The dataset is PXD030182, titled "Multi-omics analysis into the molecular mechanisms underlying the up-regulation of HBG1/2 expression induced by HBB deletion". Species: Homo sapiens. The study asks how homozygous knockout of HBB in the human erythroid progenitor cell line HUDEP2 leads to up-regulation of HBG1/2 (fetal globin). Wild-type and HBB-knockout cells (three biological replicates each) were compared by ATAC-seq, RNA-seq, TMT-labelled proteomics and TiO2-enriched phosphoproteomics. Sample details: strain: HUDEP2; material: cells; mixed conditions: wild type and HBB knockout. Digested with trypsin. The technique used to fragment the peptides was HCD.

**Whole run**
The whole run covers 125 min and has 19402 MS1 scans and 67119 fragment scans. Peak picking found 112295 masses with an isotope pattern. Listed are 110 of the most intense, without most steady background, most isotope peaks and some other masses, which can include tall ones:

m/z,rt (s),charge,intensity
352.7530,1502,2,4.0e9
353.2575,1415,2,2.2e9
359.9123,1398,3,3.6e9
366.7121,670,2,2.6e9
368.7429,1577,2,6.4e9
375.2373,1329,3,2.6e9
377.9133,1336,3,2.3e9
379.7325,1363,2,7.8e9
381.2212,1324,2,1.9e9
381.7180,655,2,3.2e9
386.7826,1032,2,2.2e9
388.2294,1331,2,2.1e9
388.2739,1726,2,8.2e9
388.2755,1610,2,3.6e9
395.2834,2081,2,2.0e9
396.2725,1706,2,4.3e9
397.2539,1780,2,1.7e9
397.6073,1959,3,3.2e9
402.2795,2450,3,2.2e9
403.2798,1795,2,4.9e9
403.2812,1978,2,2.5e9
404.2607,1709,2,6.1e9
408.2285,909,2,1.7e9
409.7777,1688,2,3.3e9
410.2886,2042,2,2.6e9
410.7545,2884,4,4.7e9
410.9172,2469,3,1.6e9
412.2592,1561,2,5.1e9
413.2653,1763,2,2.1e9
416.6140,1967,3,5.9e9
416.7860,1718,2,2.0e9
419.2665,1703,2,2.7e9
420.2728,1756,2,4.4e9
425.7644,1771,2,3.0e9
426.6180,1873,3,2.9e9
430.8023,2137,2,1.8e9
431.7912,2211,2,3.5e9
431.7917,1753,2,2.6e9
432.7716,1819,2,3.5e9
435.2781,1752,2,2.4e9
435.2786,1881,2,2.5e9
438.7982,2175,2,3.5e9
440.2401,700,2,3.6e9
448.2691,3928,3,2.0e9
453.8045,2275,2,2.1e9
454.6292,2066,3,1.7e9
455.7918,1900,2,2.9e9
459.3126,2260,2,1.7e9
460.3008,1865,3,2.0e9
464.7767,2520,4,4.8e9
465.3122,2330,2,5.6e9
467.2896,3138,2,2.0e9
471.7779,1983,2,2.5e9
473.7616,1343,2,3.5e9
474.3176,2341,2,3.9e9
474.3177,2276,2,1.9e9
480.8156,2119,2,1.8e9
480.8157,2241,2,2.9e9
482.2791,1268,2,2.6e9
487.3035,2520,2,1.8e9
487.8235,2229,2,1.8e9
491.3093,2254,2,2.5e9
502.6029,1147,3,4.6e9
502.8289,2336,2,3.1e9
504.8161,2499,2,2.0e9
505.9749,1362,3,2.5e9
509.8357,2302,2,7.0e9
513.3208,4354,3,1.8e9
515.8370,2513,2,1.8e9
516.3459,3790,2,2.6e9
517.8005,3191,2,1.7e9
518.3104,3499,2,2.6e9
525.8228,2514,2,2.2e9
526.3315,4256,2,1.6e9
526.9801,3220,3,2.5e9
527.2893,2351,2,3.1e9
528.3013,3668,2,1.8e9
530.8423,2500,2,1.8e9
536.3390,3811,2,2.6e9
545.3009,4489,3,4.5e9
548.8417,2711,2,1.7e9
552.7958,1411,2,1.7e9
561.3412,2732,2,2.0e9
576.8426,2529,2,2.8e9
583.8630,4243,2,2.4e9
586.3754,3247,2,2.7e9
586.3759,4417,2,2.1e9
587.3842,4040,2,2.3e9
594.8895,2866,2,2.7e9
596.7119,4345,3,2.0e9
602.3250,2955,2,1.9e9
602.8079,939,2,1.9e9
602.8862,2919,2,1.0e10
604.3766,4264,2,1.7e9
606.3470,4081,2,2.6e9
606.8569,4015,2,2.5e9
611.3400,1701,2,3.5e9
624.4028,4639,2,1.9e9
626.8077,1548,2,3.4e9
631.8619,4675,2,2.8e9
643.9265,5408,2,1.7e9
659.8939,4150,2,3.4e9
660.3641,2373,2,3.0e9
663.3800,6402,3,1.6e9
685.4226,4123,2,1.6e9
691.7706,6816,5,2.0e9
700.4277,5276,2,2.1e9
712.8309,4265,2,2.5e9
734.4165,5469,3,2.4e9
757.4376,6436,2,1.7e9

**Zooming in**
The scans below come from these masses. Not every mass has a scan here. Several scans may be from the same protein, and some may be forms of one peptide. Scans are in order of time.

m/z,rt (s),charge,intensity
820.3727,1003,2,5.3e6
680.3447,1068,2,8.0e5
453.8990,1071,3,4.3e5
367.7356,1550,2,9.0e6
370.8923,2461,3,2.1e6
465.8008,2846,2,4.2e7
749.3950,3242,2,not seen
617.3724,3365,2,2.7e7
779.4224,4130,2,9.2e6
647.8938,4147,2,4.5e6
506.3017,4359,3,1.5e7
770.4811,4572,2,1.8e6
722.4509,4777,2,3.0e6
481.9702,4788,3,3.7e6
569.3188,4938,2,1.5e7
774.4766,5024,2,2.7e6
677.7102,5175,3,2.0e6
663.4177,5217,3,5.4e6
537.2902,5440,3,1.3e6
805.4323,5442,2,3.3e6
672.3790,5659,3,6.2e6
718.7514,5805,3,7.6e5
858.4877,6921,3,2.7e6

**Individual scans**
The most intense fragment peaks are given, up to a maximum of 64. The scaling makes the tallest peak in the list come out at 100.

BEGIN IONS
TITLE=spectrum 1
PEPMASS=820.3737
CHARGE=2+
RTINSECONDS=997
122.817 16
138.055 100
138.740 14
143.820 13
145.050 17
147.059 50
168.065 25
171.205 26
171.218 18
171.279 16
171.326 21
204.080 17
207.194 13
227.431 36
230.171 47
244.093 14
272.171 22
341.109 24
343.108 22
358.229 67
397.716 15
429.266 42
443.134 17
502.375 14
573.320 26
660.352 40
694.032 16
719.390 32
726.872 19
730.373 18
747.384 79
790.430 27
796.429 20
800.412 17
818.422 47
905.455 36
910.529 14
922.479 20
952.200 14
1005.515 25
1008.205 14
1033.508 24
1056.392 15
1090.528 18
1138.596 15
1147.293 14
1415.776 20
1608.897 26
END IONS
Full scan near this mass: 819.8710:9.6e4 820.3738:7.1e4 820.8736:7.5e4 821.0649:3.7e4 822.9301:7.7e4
Rank 1: [+229.1629]-QAGSSSASQGC[+71.0371]NNQ isolated at M+1
Estimated confidence: 90%
Peak assignments: intact tag = 230.171; y_2-17 = 244.093; b_1 = 358.229; b_2 = 429.266; b_4 = 573.320; b_5 = 660.352; a_6 = 719.390; b_6 = 747.384; a_7 = 790.430; b_7-18 = 800.412; b_7 = 818.422; b_8 = 905.455; a_9 = 1005.515; b_9 = 1033.508; b_10 = 1090.528

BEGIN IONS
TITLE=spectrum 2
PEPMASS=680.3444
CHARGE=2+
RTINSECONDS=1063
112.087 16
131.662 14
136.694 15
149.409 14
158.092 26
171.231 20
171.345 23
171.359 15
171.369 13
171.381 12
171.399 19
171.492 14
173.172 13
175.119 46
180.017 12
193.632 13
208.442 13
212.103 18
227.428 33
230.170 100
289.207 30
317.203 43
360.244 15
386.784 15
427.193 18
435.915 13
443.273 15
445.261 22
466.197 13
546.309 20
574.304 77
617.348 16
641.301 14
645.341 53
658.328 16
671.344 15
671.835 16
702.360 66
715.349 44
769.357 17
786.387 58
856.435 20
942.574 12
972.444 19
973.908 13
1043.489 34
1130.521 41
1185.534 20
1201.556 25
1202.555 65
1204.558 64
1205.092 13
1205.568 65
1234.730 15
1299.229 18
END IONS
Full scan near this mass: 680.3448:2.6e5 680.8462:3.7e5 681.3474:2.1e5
Rank 1: [+229.1629]-SAGEAGPGGSQGR
Estimated confidence: 99%
Peak assignments: imm(R-17) = 112.087; y_1-17 = 158.092; y_1 = 175.119; internal-GPG = 212.103; intact tag = 230.170; a_1 = 289.207; b_1 = 317.203; a_2 = 360.244; internal-PGGSQ = 427.193; b_3 = 445.261; a_4 = 546.309; b_4 = 574.304; a_5 = 617.348; y_7-17 = 641.301; b_5 = 645.341; y_7 = 658.328; p-18^2 = 671.344; p-17^2 = 671.835; b_6 = 702.360; y_8 = 715.349; y_9-17 = 769.357; y_9 = 786.387; b_8 = 856.435; y_11 = 972.444; y_12 = 1043.489

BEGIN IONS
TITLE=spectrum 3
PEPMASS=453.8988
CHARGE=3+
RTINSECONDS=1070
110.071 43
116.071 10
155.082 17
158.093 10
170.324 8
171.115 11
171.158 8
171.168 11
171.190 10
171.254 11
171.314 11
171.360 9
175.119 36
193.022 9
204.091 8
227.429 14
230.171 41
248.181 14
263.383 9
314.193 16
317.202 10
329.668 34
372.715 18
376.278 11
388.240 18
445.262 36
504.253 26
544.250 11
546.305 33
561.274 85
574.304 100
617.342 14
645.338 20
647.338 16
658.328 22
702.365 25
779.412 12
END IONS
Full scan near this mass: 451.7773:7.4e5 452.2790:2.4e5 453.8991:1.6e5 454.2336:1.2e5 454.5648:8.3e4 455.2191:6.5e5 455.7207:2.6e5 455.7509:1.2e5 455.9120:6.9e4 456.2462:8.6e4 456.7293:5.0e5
The same neutral mass as scan 2, at another charge and at about the same time. Recurring here: scan 2's b_1, b_3, b_4, b_5, b_6, y_1 and y_7.
Rank 1: [+229.1629]-SAGEAGPGGSQGR
Estimated confidence: 99%
Peak assignments: internal-GP = 155.082; y_1-17 = 158.093; y_1 = 175.119; intact tag = 230.171; b_1 = 317.202; y_7^2 = 329.668; b_2 = 388.240; b_3 = 445.262; y_5 = 504.253; y_6-17 = 544.250; y_6 = 561.274; b_4 = 574.304; a_5 = 617.342; b_5 = 645.338; y_7 = 658.328; b_6 = 702.365

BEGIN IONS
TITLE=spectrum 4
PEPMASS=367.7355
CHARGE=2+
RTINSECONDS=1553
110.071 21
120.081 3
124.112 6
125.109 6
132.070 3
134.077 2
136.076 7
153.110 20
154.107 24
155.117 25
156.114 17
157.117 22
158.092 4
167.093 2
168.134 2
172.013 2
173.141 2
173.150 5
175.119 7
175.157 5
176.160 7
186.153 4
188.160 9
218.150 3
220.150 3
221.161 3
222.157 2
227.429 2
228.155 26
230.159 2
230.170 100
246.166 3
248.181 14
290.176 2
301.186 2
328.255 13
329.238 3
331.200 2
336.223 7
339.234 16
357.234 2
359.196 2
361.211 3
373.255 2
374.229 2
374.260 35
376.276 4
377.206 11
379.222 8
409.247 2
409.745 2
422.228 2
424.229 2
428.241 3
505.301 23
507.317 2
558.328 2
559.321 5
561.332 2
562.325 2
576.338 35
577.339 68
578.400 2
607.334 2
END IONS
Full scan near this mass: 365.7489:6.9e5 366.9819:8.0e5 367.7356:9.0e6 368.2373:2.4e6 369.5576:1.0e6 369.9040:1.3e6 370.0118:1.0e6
Rank 1: no reliable match

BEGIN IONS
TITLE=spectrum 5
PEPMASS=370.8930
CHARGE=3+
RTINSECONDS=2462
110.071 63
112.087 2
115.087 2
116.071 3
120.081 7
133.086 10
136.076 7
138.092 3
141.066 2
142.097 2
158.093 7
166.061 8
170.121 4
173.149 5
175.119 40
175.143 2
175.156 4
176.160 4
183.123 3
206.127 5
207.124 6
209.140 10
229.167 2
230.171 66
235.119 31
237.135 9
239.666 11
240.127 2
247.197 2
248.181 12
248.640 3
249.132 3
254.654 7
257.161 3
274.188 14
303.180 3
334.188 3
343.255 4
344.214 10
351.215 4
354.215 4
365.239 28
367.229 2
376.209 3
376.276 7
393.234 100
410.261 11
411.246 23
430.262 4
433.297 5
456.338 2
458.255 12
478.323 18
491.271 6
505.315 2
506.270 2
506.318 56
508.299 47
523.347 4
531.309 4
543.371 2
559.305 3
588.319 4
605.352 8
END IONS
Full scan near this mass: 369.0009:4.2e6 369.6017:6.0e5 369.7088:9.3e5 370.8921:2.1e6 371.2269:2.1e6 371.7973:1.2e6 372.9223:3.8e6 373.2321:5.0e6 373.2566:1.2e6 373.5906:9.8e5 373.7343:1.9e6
Rank 1: [+229.1629]-YIPPHVR
Estimated confidence: 99%
Peak assignments: imm(H) = 110.071; imm(R-17) = 112.087; imm(Y) = 136.076; y_1-17 = 158.093; y_1 = 175.119; y_3^2 = 206.127; internal-PH-28 = 207.124; internal-HV-28 = 209.140; intact tag = 230.171; internal-PH = 235.119; internal-HV = 237.135; y_4^2 = 254.654; y_2-17 = 257.161; y_2 = 274.188; y_5^2 = 303.180; internal-PHV = 334.188; a_1 = 365.239; b_1 = 393.234; y_3 = 411.246; a_2 = 478.323; y_4-17 = 491.271; b_2 = 506.318; y_4 = 508.299; y_5 = 605.352

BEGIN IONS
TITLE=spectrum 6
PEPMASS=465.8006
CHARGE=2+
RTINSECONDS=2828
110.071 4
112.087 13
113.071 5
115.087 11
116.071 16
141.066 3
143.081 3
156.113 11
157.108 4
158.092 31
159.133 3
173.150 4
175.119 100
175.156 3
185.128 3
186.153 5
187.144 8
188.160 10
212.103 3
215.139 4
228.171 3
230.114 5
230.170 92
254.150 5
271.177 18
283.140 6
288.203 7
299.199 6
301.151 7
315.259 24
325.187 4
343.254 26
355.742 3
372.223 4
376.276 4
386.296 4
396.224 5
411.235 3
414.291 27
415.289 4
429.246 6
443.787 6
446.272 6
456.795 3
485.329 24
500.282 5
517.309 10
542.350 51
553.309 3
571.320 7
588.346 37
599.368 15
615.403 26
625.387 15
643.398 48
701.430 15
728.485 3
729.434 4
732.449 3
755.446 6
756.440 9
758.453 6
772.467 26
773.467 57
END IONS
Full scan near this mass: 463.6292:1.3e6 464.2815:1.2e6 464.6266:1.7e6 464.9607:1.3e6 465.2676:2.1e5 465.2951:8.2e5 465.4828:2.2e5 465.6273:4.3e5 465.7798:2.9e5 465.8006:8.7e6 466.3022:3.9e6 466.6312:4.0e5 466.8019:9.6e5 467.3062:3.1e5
Rank 1: [+229.1629]-IAAGTLR
Estimated confidence: 99%
Peak assignments: imm(R-17) = 112.087; internal-AA-28 = 115.087; internal-AA = 143.081; y_1-18 = 157.108; y_1-17 = 158.092; y_1 = 175.119; internal-TL-28 = 187.144; internal-AGT-18 = 212.103; internal-TL = 215.139; internal-AGT = 230.114; intact tag = 230.170; y_2-17 = 271.177; y_2 = 288.203; internal-AAGT = 301.151; a_1 = 315.259; b_1 = 343.254; y_3-17 = 372.223; a_2 = 386.296; b_2 = 414.291; y_4-17 = 429.246; y_4 = 446.272; p-18^2 = 456.795; b_3 = 485.329; y_5-17 = 500.282; y_5 = 517.309; b_4 = 542.350; y_6-17 = 571.320; y_6 = 588.346; a_5 = 615.403; b_5-18 = 625.387; b_5 = 643.398

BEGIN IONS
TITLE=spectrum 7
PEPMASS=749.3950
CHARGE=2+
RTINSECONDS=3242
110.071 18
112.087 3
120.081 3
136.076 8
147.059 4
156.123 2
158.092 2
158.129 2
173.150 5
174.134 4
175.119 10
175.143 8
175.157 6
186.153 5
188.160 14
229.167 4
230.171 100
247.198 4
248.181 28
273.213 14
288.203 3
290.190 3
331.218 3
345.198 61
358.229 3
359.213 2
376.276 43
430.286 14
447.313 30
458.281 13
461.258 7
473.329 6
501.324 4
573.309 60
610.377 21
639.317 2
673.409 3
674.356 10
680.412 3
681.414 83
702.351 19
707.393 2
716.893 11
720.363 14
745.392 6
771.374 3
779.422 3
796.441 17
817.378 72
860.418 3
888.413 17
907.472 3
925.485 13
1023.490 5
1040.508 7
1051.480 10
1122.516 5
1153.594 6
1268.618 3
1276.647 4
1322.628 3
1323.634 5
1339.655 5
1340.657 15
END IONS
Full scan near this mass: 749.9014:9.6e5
Rank 1: [+229.1629]-DIDEN[+0.9840]AYAK[+229.1629]
Estimated confidence: 99%
Peak assignments: imm(Y) = 136.076; intact tag = 230.171; b_1 = 345.198; y_1 = 376.276; a_2 = 430.286; y_2 = 447.313; b_2 = 458.281; b_3 = 573.309; y_3 = 610.377; a_4 = 674.356; y_4 = 681.414; b_4 = 702.351; y_5-17 = 779.422; y_5 = 796.441; b_5 = 817.378; a_6 = 860.418; b_6 = 888.413; y_6-18 = 907.472; y_6 = 925.485; y_7-17 = 1023.490; y_7 = 1040.508; b_7 = 1051.480; b_8 = 1122.516; y_8 = 1153.594

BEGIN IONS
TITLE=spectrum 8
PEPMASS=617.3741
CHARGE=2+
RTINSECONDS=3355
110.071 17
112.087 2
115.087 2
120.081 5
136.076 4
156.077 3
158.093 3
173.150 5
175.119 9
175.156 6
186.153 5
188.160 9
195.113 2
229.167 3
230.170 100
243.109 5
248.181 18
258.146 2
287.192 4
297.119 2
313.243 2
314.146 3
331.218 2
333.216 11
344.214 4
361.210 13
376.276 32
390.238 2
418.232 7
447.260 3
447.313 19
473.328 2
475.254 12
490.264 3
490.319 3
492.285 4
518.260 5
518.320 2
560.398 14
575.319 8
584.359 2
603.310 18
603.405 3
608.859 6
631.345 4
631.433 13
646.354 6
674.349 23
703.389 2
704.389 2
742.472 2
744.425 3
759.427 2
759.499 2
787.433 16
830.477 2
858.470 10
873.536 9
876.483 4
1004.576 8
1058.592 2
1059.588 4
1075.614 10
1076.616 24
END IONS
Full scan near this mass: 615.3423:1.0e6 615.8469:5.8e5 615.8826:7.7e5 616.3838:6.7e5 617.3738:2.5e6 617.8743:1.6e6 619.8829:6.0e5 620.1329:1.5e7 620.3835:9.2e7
Rank 1: [+229.1629]-MNQALAK[+229.1629]
Estimated confidence: 99%
Peak assignments: intact tag = 230.170; internal-NQA = 314.146; a_1 = 333.216; b_1 = 361.210; y_1 = 376.276; a_2 = 447.260; y_2 = 447.313; b_2 = 475.254; y_3 = 560.398; a_3 = 575.319; b_3 = 603.310; p-17^2 = 608.859; y_4 = 631.433; a_4 = 646.354; b_4 = 674.349; y_5-17 = 742.472; y_5 = 759.499; b_5 = 787.433; a_6 = 830.477; b_6 = 858.470; y_6 = 873.536

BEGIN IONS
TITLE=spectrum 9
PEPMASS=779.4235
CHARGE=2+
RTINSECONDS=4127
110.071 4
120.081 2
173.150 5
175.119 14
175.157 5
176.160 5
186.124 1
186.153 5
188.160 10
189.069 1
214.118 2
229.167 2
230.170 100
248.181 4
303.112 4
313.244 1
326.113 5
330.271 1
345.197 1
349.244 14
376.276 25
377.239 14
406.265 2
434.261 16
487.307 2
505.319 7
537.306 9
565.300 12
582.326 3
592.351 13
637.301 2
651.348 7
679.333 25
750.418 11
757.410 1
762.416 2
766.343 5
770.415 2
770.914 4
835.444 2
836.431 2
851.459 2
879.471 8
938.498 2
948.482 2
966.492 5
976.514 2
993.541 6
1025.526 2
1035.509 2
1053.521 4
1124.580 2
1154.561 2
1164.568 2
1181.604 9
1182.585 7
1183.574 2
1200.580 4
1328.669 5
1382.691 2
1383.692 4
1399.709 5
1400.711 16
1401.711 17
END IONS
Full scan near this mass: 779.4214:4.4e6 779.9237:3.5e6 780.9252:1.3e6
Rank 1: [+229.1629]-FGMNVTSSEK[+229.1629]
Estimated confidence: 99%
Peak assignments: imm(F) = 120.081; internal-NV-28 = 186.124; internal-GM = 189.069; internal-NV = 214.118; intact tag = 230.170; internal-GMN = 303.112; a_1 = 349.244; y_1 = 376.276; b_1 = 377.239; a_2 = 406.265; b_2 = 434.261; y_2-18 = 487.307; y_2 = 505.319; a_3 = 537.306; b_3 = 565.300; y_3 = 592.351; y_5-18 = 762.416; p-18^2 = 770.415; p-17^2 = 770.914; a_7 = 938.498; b_7-18 = 948.482; b_7 = 966.492; y_7-17 = 976.514; y_7 = 993.541; a_8 = 1025.526; b_8-18 = 1035.509; b_8 = 1053.521; y_8 = 1124.580; y_9 = 1181.604

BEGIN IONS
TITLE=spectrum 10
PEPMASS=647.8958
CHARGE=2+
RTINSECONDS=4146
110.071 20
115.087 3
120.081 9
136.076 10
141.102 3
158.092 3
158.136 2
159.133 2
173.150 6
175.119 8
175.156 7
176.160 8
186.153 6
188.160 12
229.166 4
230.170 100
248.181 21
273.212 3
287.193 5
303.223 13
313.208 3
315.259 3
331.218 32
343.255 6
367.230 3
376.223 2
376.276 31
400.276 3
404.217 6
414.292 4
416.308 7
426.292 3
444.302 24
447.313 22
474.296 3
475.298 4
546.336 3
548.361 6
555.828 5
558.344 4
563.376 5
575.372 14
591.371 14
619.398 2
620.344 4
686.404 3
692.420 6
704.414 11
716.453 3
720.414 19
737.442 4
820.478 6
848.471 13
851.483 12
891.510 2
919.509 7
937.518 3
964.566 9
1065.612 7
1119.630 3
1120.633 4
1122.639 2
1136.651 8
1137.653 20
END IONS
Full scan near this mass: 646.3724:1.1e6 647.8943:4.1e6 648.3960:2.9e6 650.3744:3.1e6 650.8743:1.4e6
Rank 1: [+229.1629]-TLFEQAK[+229.1629]
Estimated confidence: 99%
Peak assignments: imm(F) = 120.081; intact tag = 230.170; a_1 = 303.223; b_1 = 331.218; y_1 = 376.276; a_2 = 416.308; b_2-18 = 426.292; b_2 = 444.302; y_2 = 447.313; y_3-17 = 558.344; a_3 = 563.376; y_3 = 575.372; b_3 = 591.371; y_4-18 = 686.404; a_4 = 692.420; y_4 = 704.414; b_4 = 720.414; a_5 = 820.478; b_5 = 848.471; y_5 = 851.483; a_6 = 891.510; b_6 = 919.509; y_6 = 964.566

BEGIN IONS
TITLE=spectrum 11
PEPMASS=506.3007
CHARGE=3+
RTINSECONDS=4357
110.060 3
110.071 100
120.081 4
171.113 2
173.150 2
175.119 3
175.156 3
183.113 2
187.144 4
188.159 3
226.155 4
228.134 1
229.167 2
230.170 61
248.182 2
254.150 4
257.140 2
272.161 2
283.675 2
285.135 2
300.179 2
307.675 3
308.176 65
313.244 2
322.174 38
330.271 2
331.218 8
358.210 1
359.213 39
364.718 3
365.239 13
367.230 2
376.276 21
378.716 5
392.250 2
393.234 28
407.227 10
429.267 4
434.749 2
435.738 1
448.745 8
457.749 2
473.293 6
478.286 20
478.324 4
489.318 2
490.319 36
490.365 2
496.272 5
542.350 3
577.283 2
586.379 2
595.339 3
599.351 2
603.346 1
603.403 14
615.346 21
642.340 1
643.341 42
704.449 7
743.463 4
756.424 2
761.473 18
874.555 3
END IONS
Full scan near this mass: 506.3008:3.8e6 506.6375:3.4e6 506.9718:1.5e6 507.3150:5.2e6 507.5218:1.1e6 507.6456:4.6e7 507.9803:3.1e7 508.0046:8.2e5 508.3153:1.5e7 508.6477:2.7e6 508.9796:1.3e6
Rank 1: [+229.1629]-EFHLGTLNK[+229.1629]
Estimated confidence: 98%
Peak assignments: imm(H) = 110.071; imm(F) = 120.081; internal-LG = 171.113; internal-LN = 228.134; intact tag = 230.170; internal-LGT-18 = 254.150; internal-FH-28 = 257.140; internal-LGT = 272.161; internal-FH = 285.135; b_3^2 = 322.174; a_1 = 331.218; b_1 = 359.213; y_1 = 376.276; b_4^2 = 378.716; b_5^2 = 407.227; y_6-17^2 = 429.267; b_6-18^2 = 448.745; b_6^2 = 457.749; y_2-17 = 473.293; a_2 = 478.286; y_2 = 490.319; y_3-17 = 586.379; y_3 = 603.403; a_3 = 615.346; b_3 = 643.341; y_4 = 704.449; y_5-18 = 743.463; b_4 = 756.424; y_5 = 761.473; y_6 = 874.555

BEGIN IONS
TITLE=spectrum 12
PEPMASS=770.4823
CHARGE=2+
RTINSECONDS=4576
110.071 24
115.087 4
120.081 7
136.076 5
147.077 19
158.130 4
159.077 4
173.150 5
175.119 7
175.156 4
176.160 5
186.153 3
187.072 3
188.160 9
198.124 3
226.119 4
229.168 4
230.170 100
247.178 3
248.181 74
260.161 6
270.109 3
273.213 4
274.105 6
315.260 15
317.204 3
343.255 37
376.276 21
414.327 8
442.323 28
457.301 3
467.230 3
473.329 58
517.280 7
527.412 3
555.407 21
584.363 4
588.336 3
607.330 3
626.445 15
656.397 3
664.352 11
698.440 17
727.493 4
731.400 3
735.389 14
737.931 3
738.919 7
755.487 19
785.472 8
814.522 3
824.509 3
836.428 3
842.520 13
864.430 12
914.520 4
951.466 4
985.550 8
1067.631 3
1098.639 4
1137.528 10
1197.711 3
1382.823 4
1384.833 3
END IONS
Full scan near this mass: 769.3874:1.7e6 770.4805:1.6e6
Rank 1: [+229.1629]-LVLAESPQPK[+229.1629]
Estimated confidence: 99%
Peak assignments: internal-PQ-28 = 198.124; internal-PQ = 226.119; intact tag = 230.170; a_1 = 315.260; b_1 = 343.255; y_1 = 376.276; a_2 = 414.327; b_2 = 442.323; y_2 = 473.329; a_3 = 527.412; b_3 = 555.407; y_3-17 = 584.363; b_4 = 626.445; y_4 = 698.440; a_5 = 727.493; b_5 = 755.487; y_5 = 785.472; a_6 = 814.522; b_6-18 = 824.509; b_6 = 842.520; y_6 = 914.520; y_7 = 985.550; b_8 = 1067.631; y_8 = 1098.639; y_9 = 1197.711

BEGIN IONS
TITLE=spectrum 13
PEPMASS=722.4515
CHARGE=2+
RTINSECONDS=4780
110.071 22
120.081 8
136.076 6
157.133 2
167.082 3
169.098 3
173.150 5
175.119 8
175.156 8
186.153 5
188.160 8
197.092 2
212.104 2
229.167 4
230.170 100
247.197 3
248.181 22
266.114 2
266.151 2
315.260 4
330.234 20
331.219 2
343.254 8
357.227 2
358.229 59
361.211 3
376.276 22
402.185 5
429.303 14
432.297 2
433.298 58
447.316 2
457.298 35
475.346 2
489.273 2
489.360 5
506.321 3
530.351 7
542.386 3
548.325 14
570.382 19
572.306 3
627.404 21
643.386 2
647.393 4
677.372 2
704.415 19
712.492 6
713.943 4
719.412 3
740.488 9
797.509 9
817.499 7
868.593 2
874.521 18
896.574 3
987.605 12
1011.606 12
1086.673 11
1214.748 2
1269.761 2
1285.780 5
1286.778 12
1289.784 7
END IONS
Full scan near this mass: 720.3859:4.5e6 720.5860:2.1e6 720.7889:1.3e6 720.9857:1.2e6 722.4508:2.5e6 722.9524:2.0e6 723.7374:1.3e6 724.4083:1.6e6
Rank 1: [+229.1629]-QVLGLGVN[+0.9840]GK[+229.1629]
Estimated confidence: 99%
Peak assignments: intact tag = 230.170; a_1 = 330.234; b_1 = 358.229; y_1 = 376.276; a_2 = 429.303; y_2 = 433.298; b_2 = 457.298; a_3 = 542.386; y_3 = 548.325; b_3 = 570.382; b_4 = 627.404; y_4 = 647.393; y_5 = 704.415; a_5 = 712.492; p-17^2 = 713.943; b_5 = 740.488; b_6 = 797.509; y_6 = 817.499; y_7 = 874.521; b_7 = 896.574; y_8 = 987.605; b_8 = 1011.606; y_9 = 1086.673

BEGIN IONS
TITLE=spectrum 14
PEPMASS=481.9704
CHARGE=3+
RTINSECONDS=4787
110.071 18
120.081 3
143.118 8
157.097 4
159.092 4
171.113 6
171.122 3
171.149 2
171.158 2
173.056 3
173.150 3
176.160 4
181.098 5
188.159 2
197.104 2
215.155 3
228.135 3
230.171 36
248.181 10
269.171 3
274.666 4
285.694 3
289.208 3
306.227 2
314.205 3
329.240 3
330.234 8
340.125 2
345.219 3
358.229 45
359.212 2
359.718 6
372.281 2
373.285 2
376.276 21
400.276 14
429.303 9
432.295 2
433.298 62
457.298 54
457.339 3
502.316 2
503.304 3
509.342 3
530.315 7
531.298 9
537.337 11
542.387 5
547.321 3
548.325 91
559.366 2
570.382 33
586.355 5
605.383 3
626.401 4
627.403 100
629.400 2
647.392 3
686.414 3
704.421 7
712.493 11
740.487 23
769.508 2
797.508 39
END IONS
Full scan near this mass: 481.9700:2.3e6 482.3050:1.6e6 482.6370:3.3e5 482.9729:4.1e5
The same neutral mass as scan 13, at another charge and at about the same time. Recurring here: scan 13's b_4, b_5, b_6, y_1, y_2, y_3, y_4 and y_5.
Rank 1: [+229.1629]-QVLGLGVN[+0.9840]GK[+229.1629]
Estimated confidence: 99%
Peak assignments: internal-LG-28 = 143.118; internal-GV = 157.097; internal-LG = 171.113; internal-N[+0.9840]G = 173.056; internal-GLG = 228.135; intact tag = 230.171; y_3^2 = 274.666; a_1 = 330.234; b_1 = 358.229; y_1 = 376.276; a_2 = 429.303; y_2 = 433.298; b_2 = 457.298; y_3-18 = 530.315; y_3-17 = 531.298; a_3 = 542.387; y_3 = 548.325; b_3 = 570.382; b_4 = 627.403; y_4 = 647.392; y_5 = 704.421; a_5 = 712.493; b_5 = 740.487; b_6 = 797.508

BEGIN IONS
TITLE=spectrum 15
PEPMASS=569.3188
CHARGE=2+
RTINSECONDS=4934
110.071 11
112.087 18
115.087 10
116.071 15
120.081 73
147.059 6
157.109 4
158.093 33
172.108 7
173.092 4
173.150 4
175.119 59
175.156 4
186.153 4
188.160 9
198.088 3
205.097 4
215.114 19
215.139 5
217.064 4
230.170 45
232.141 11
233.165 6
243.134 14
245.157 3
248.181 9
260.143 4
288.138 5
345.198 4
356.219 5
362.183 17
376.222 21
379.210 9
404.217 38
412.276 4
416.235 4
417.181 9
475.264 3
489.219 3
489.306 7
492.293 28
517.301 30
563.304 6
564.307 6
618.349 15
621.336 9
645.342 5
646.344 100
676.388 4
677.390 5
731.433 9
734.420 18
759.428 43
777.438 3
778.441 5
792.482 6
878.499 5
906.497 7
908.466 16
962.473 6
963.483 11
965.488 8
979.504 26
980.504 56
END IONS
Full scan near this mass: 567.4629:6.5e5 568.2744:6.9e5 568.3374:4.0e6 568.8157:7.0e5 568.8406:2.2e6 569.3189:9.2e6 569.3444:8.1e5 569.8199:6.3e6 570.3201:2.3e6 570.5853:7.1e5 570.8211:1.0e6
Rank 1: [+229.1629]-C[+71.0371]LELFGR
Estimated confidence: 90%
Peak assignments: imm(R-17) = 112.087; imm(F) = 120.081; y_1-18 = 157.109; y_1-17 = 158.093; y_1 = 175.119; internal-FG = 205.097; y_2-17 = 215.114; internal-LE-28 = 215.139; intact tag = 230.170; y_2 = 232.141; internal-LE = 243.134; internal-LEL = 356.219; y_3-17 = 362.183; a_1 = 376.222; y_3 = 379.210; b_1 = 404.217; y_4-17 = 475.264; a_2 = 489.306; y_4 = 492.293; b_2 = 517.301; a_3 = 618.349; y_5 = 621.336; b_3 = 646.344; a_4 = 731.433; y_6 = 734.420; b_4 = 759.428; a_5 = 878.499; b_5 = 906.497

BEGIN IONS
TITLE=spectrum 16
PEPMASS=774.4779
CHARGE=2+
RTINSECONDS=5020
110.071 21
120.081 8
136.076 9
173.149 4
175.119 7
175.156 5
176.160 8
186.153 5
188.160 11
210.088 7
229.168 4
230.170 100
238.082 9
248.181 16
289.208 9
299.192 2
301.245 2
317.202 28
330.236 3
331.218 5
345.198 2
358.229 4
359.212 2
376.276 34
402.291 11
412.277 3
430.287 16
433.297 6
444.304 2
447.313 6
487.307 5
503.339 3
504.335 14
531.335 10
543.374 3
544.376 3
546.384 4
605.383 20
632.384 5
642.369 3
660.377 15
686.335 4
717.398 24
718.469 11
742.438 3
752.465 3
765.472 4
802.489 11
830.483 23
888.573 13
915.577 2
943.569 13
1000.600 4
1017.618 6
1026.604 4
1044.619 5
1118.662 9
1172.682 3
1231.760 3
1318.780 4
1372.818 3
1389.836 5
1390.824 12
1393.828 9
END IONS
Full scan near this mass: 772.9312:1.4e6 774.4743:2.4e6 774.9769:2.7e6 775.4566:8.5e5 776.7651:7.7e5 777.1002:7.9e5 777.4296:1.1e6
Rank 1: [+229.1629]-SITEGLLTQK[+229.1629]
Estimated confidence: 99%
Peak assignments: intact tag = 230.170; a_1 = 289.208; b_1 = 317.202; y_1 = 376.276; a_2 = 402.291; b_2-18 = 412.277; b_2 = 430.287; y_2-17 = 487.307; a_3 = 503.339; y_2 = 504.335; b_3 = 531.335; y_3 = 605.383; a_4 = 632.384; b_4-18 = 642.369; b_4 = 660.377; b_5 = 717.398; y_4 = 718.469; p-18^2 = 765.472; a_6 = 802.489; b_6 = 830.483; y_6 = 888.573; a_7 = 915.577; b_7 = 943.569; y_7 = 1017.618; b_8-18 = 1026.604; b_8 = 1044.619; y_8 = 1118.662; b_9 = 1172.682

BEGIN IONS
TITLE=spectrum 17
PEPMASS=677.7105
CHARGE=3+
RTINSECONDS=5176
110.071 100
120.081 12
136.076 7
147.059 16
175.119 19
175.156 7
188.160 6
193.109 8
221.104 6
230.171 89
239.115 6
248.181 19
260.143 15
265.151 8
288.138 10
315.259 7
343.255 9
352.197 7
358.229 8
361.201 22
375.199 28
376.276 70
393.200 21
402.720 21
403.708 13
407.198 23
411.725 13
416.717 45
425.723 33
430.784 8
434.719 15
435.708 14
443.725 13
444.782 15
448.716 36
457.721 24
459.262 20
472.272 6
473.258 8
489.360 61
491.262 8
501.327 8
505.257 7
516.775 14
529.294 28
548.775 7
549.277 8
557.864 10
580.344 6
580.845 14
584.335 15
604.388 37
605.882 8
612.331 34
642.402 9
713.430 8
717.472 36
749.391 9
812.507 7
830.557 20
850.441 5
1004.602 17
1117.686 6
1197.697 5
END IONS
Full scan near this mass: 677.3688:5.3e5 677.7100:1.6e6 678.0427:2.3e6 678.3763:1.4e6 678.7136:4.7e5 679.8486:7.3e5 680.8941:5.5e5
Rank 1: [+229.1629]-QNGM[+15.9949]HTLC[+71.0371]LLDIK[+229.1629]
Estimated confidence: 90%
Peak assignments: imm(H) = 110.071; internal-HT-18 = 221.104; intact tag = 230.171; internal-HT = 239.115; internal-LC[+71.0371]-28 = 260.143; internal-LC[+71.0371] = 288.138; internal-HTL = 352.197; b_1 = 358.229; y_1 = 376.276; b_5^2 = 407.198; b_6-18^2 = 448.716; b_6^2 = 457.721; b_2 = 472.272; y_2 = 489.360; b_7-18^2 = 505.257; b_3 = 529.294; y_3 = 604.388; b_4-64 = 612.331; y_4 = 717.472; b_5-64 = 749.391; y_5 = 830.557; b_6-64 = 850.441; y_6 = 1004.602; y_7 = 1117.686

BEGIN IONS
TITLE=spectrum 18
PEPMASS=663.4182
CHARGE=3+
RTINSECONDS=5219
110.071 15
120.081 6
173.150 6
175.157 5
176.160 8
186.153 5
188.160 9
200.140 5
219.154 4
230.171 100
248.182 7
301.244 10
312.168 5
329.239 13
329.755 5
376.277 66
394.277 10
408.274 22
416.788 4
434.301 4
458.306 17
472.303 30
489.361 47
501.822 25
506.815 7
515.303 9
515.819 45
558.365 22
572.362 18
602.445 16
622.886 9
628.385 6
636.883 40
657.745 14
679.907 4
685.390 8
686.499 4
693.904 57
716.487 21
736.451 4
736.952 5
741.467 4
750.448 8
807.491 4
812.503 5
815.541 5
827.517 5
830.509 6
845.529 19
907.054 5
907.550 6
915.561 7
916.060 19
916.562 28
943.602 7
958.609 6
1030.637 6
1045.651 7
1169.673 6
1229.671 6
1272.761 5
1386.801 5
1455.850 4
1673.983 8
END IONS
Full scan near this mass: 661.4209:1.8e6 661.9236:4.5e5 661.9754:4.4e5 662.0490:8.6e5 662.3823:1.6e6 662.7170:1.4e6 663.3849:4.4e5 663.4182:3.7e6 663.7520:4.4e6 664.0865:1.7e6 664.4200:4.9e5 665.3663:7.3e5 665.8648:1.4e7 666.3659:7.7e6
Rank 1: [+229.1629]-VK[+229.1629]EQSLENLIK[+229.1629]
Estimated confidence: 99%
Peak assignments: intact tag = 230.171; a_1 = 301.244; b_1 = 329.239; y_1 = 376.277; b_3^2 = 408.274; b_4^2 = 472.303; y_2 = 489.361; b_5-18^2 = 506.815; b_5^2 = 515.819; b_6^2 = 572.362; y_3 = 602.445; b_7^2 = 636.883; p-17^3 = 657.745; b_8-17^2 = 685.390; b_2 = 686.499; b_8^2 = 693.904; y_4 = 716.487; b_9^2 = 750.448; b_3 = 815.541; y_5-18 = 827.517; y_10^2 = 830.509; y_5 = 845.529; b_4 = 943.602; y_6 = 958.609; b_5 = 1030.637; y_7 = 1045.651; b_7 = 1272.761; b_8 = 1386.801

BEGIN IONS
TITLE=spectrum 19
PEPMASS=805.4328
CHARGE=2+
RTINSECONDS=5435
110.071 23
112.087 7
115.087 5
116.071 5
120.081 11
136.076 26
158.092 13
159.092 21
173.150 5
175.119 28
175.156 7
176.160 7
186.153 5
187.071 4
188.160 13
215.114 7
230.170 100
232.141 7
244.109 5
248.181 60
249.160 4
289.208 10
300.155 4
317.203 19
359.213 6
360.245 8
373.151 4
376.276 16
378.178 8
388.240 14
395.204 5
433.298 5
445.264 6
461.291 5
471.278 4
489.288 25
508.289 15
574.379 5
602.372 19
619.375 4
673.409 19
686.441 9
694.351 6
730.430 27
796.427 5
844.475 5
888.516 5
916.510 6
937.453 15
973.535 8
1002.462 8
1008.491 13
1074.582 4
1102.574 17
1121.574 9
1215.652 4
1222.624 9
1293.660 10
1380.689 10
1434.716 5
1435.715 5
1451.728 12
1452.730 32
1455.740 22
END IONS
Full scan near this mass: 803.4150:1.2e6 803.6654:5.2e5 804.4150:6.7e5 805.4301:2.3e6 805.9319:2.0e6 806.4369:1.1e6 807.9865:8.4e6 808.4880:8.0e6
Rank 1: [+229.1629]-SATLAGWGELYGR
Estimated confidence: 99%
Peak assignments: imm(R-17) = 112.087; imm(Y) = 136.076; y_1-17 = 158.092; imm(W) = 159.092; y_1 = 175.119; internal-GE = 187.071; y_2-17 = 215.114; intact tag = 230.170; y_2 = 232.141; internal-GW = 244.109; a_1 = 289.208; internal-GEL = 300.155; b_1 = 317.203; a_2 = 360.245; internal-WGE = 373.151; y_3-17 = 378.178; b_2 = 388.240; y_3 = 395.204; a_3 = 461.291; b_3-18 = 471.278; b_3 = 489.288; y_4 = 508.289; a_4 = 574.379; b_4 = 602.372; b_5 = 673.409; y_6 = 694.351; b_6 = 730.430; p-18^2 = 796.427; a_7 = 888.516; b_7 = 916.510; y_8 = 937.453; b_8 = 973.535; y_9 = 1008.491; a_9 = 1074.582; b_9 = 1102.574; y_10 = 1121.574; b_10 = 1215.652; y_11 = 1222.624; y_12 = 1293.660

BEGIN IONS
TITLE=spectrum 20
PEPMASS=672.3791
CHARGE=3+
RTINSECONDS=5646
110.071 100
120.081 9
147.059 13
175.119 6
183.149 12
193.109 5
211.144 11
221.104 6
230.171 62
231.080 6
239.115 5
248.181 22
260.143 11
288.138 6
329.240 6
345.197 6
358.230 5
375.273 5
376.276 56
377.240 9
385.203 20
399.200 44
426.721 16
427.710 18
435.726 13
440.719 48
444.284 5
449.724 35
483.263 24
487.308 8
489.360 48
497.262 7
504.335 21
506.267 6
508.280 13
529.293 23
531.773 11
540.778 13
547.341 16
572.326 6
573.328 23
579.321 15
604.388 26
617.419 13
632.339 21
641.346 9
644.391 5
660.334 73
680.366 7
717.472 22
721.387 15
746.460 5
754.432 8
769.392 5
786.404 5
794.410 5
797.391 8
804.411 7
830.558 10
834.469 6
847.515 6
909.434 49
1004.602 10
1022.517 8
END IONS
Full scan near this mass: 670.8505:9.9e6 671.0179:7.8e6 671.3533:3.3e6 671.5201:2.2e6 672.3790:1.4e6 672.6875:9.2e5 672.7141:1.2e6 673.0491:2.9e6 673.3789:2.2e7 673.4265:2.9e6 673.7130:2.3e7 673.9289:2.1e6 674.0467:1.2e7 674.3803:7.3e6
Against scan 17, this peptide measures about 15.99 Da lighter. The peaks in common include that scan's b_1, b_3, y_1, y_2, y_3, y_4, y_5 and y_6. Moved by the same mass, divided by the ion's charge: that scan's b_5^2 to 399.200, b_6^2 to 449.724.
Rank 1: [+229.1629]-QNGMHTLC[+71.0371]LLDIK[+229.1629]
Estimated confidence: 90%
Peak assignments: imm(H) = 110.071; internal-HT-18 = 221.104; intact tag = 230.171; internal-HT = 239.115; internal-LC[+71.0371]-28 = 260.143; internal-LC[+71.0371] = 288.138; b_1 = 358.230; y_1 = 376.276; b_5^2 = 399.200; b_6-18^2 = 440.719; b_6^2 = 449.724; y_2 = 489.360; b_7-18^2 = 497.262; b_7^2 = 506.267; b_3 = 529.293; y_3 = 604.388; a_4 = 632.339; b_4 = 660.334; y_4 = 717.472; b_5 = 797.391; y_5 = 830.558; y_6 = 1004.602

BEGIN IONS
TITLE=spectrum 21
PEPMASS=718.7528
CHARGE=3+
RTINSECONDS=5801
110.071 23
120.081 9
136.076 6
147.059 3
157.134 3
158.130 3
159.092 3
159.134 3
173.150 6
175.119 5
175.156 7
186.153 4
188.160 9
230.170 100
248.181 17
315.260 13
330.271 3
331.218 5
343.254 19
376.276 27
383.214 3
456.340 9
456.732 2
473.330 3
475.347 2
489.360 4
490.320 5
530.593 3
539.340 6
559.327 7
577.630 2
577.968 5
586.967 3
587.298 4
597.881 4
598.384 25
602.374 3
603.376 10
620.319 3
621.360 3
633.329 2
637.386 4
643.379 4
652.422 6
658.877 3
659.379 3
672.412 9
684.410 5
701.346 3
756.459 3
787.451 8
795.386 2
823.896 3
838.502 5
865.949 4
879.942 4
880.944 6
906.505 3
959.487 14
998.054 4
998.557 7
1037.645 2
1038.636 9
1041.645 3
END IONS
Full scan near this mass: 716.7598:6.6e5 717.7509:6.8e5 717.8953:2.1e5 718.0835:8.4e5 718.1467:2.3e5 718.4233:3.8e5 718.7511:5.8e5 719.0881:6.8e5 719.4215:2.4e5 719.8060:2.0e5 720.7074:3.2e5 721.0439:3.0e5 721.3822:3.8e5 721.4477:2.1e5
Rank 1: [+229.1629]-LLTDDGN[+0.9840]K[+229.1629]WLYK[+229.1629]
Estimated confidence: 99%
Peak assignments: imm(Y) = 136.076; imm(W) = 159.092; intact tag = 230.170; a_1 = 315.260; b_1 = 343.254; y_1 = 376.276; b_2 = 456.340; y_2 = 539.340; y_5^2 = 598.384; y_3 = 652.422; b_8^2 = 658.877; b_8^2 iso1 = 659.379; b_4 = 672.412; y_7^2 = 684.410; b_5 = 787.451; y_4 = 838.502; y_11^2 = 906.505; b_7 = 959.487

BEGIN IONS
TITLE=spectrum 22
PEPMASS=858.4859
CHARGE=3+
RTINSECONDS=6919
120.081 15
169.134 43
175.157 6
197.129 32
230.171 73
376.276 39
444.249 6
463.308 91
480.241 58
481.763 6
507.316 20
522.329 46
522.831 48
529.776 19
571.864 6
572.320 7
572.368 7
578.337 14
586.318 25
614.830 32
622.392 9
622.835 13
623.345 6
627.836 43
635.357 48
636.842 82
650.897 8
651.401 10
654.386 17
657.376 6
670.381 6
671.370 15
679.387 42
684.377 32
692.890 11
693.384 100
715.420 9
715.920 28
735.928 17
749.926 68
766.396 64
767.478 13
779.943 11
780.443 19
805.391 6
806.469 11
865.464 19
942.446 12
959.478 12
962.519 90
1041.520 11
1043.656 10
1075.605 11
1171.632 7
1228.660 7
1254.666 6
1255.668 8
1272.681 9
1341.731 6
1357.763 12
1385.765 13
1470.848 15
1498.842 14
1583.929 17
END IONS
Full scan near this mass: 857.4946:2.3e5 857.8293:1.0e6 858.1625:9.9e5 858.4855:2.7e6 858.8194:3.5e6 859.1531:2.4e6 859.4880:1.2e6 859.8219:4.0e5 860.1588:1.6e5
Rank 1: [+229.1629]-AGSNREDVLTLLLPVMGDSK[+229.1629]
Estimated confidence: 99%
Peak assignments: internal-PV-28 = 169.134; internal-PV = 197.129; intact tag = 230.171; y_1 = 376.276; y_2 = 463.308; b_7^2 = 480.241; y_7^2 = 481.763; b_8^2 = 529.776; y_3 = 578.337; b_9^2 = 586.318; b_10-18^2 = 627.836; y_4 = 635.357; b_10^2 = 636.842; b_11-18^2 = 684.377; b_11^2 = 693.384; b_12^2 = 749.926; y_5 = 766.396; b_13^2 = 806.469; y_6 = 865.464; b_7-17 = 942.446; b_7 = 959.478; y_7 = 962.519; b_8-17 = 1041.520; y_8 = 1075.605; b_9 = 1171.632; b_10-18 = 1254.666; b_10-18 iso1 = 1255.668; b_10 = 1272.681; a_11 = 1357.763; b_11 = 1385.765; a_12 = 1470.848; b_12 = 1498.842

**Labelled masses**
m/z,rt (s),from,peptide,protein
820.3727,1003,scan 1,[+229.1629]-QAGSSSASQGC[+71.0371]NNQ isolated at M+1,MAPKAPK3
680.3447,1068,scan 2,[+229.1629]-SAGEAGPGGSQGR,NOM1
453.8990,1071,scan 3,[+229.1629]-SAGEAGPGGSQGR,NOM1
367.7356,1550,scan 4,unassigned,-
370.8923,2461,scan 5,[+229.1629]-YIPPHVR,NOM1
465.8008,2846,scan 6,[+229.1629]-IAAGTLR,DPH5
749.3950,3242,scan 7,[+229.1629]-DIDEN[+0.9840]AYAK[+229.1629],PSMD2
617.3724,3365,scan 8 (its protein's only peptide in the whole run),[+229.1629]-MNQALAK[+229.1629],HAUS2 (rests on one peptide)
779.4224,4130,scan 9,[+229.1629]-FGMNVTSSEK[+229.1629],MTMR14
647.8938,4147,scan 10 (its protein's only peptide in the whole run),[+229.1629]-TLFEQAK[+229.1629],DEAF1 (rests on one peptide)
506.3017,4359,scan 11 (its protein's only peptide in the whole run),[+229.1629]-EFHLGTLNK[+229.1629],DCAF12 (rests on one peptide)
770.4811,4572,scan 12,[+229.1629]-LVLAESPQPK[+229.1629],FAM193A
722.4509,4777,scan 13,[+229.1629]-QVLGLGVN[+0.9840]GK[+229.1629],MAPKAPK3
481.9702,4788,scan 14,[+229.1629]-QVLGLGVN[+0.9840]GK[+229.1629],MAPKAPK3
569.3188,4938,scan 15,[+229.1629]-C[+71.0371]LELFGR,MTMR14
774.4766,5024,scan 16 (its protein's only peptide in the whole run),[+229.1629]-SITEGLLTQK[+229.1629],ABITRAM (rests on one peptide)
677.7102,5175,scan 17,[+229.1629]-QNGM[+15.9949]HTLC[+71.0371]LLDIK[+229.1629],DPH5
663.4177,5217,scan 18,[+229.1629]-VK[+229.1629]EQSLENLIK[+229.1629],DPH5
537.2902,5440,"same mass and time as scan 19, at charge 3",[+229.1629]-SATLAGWGELYGR,MTMR14
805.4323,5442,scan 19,[+229.1629]-SATLAGWGELYGR,MTMR14
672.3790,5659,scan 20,[+229.1629]-QNGMHTLC[+71.0371]LLDIK[+229.1629],DPH5
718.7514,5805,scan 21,[+229.1629]-LLTDDGN[+0.9840]K[+229.1629]WLYK[+229.1629],PSMD2
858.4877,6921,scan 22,[+229.1629]-AGSNREDVLTLLLPVMGDSK[+229.1629],PSMD2

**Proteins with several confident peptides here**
- Scans 1, 13 and 14: 2 peptides of MAP kinase-activated protein kinase 3 (MAPKAPK3, Q16644). These scans cover residues 48-57 and 369-382 of its 382 residues.
- Scans 2, 3 and 5: 2 peptides of Nucleolar MIF4G domain-containing protein 1 (NOM1, Q5C9Z4). These scans cover residues 6-18 and 338-344 of its 860 residues.
- Scans 6, 17, 18 and 20: 3 peptides of Diphthine methyl ester synthase (DPH5, Q9H2P9). These scans cover residues 154-177 and 232-238 of its 285 residues.
- Scans 7, 21 and 22: 3 peptides of 26S proteasome non-ATPase regulatory subunit 2 (PSMD2, Q13200). These scans cover residues 220-228, 390-401 and 490-509 of its 908 residues.
- Scans 9, 15 and 19: 3 peptides of Phosphatidylinositol-3,5-bisphosphate 3-phosphatase MTMR14 (MTMR14, Q8NCE2). These scans cover residues 61-67, 144-156 and 223-232 of its 650 residues.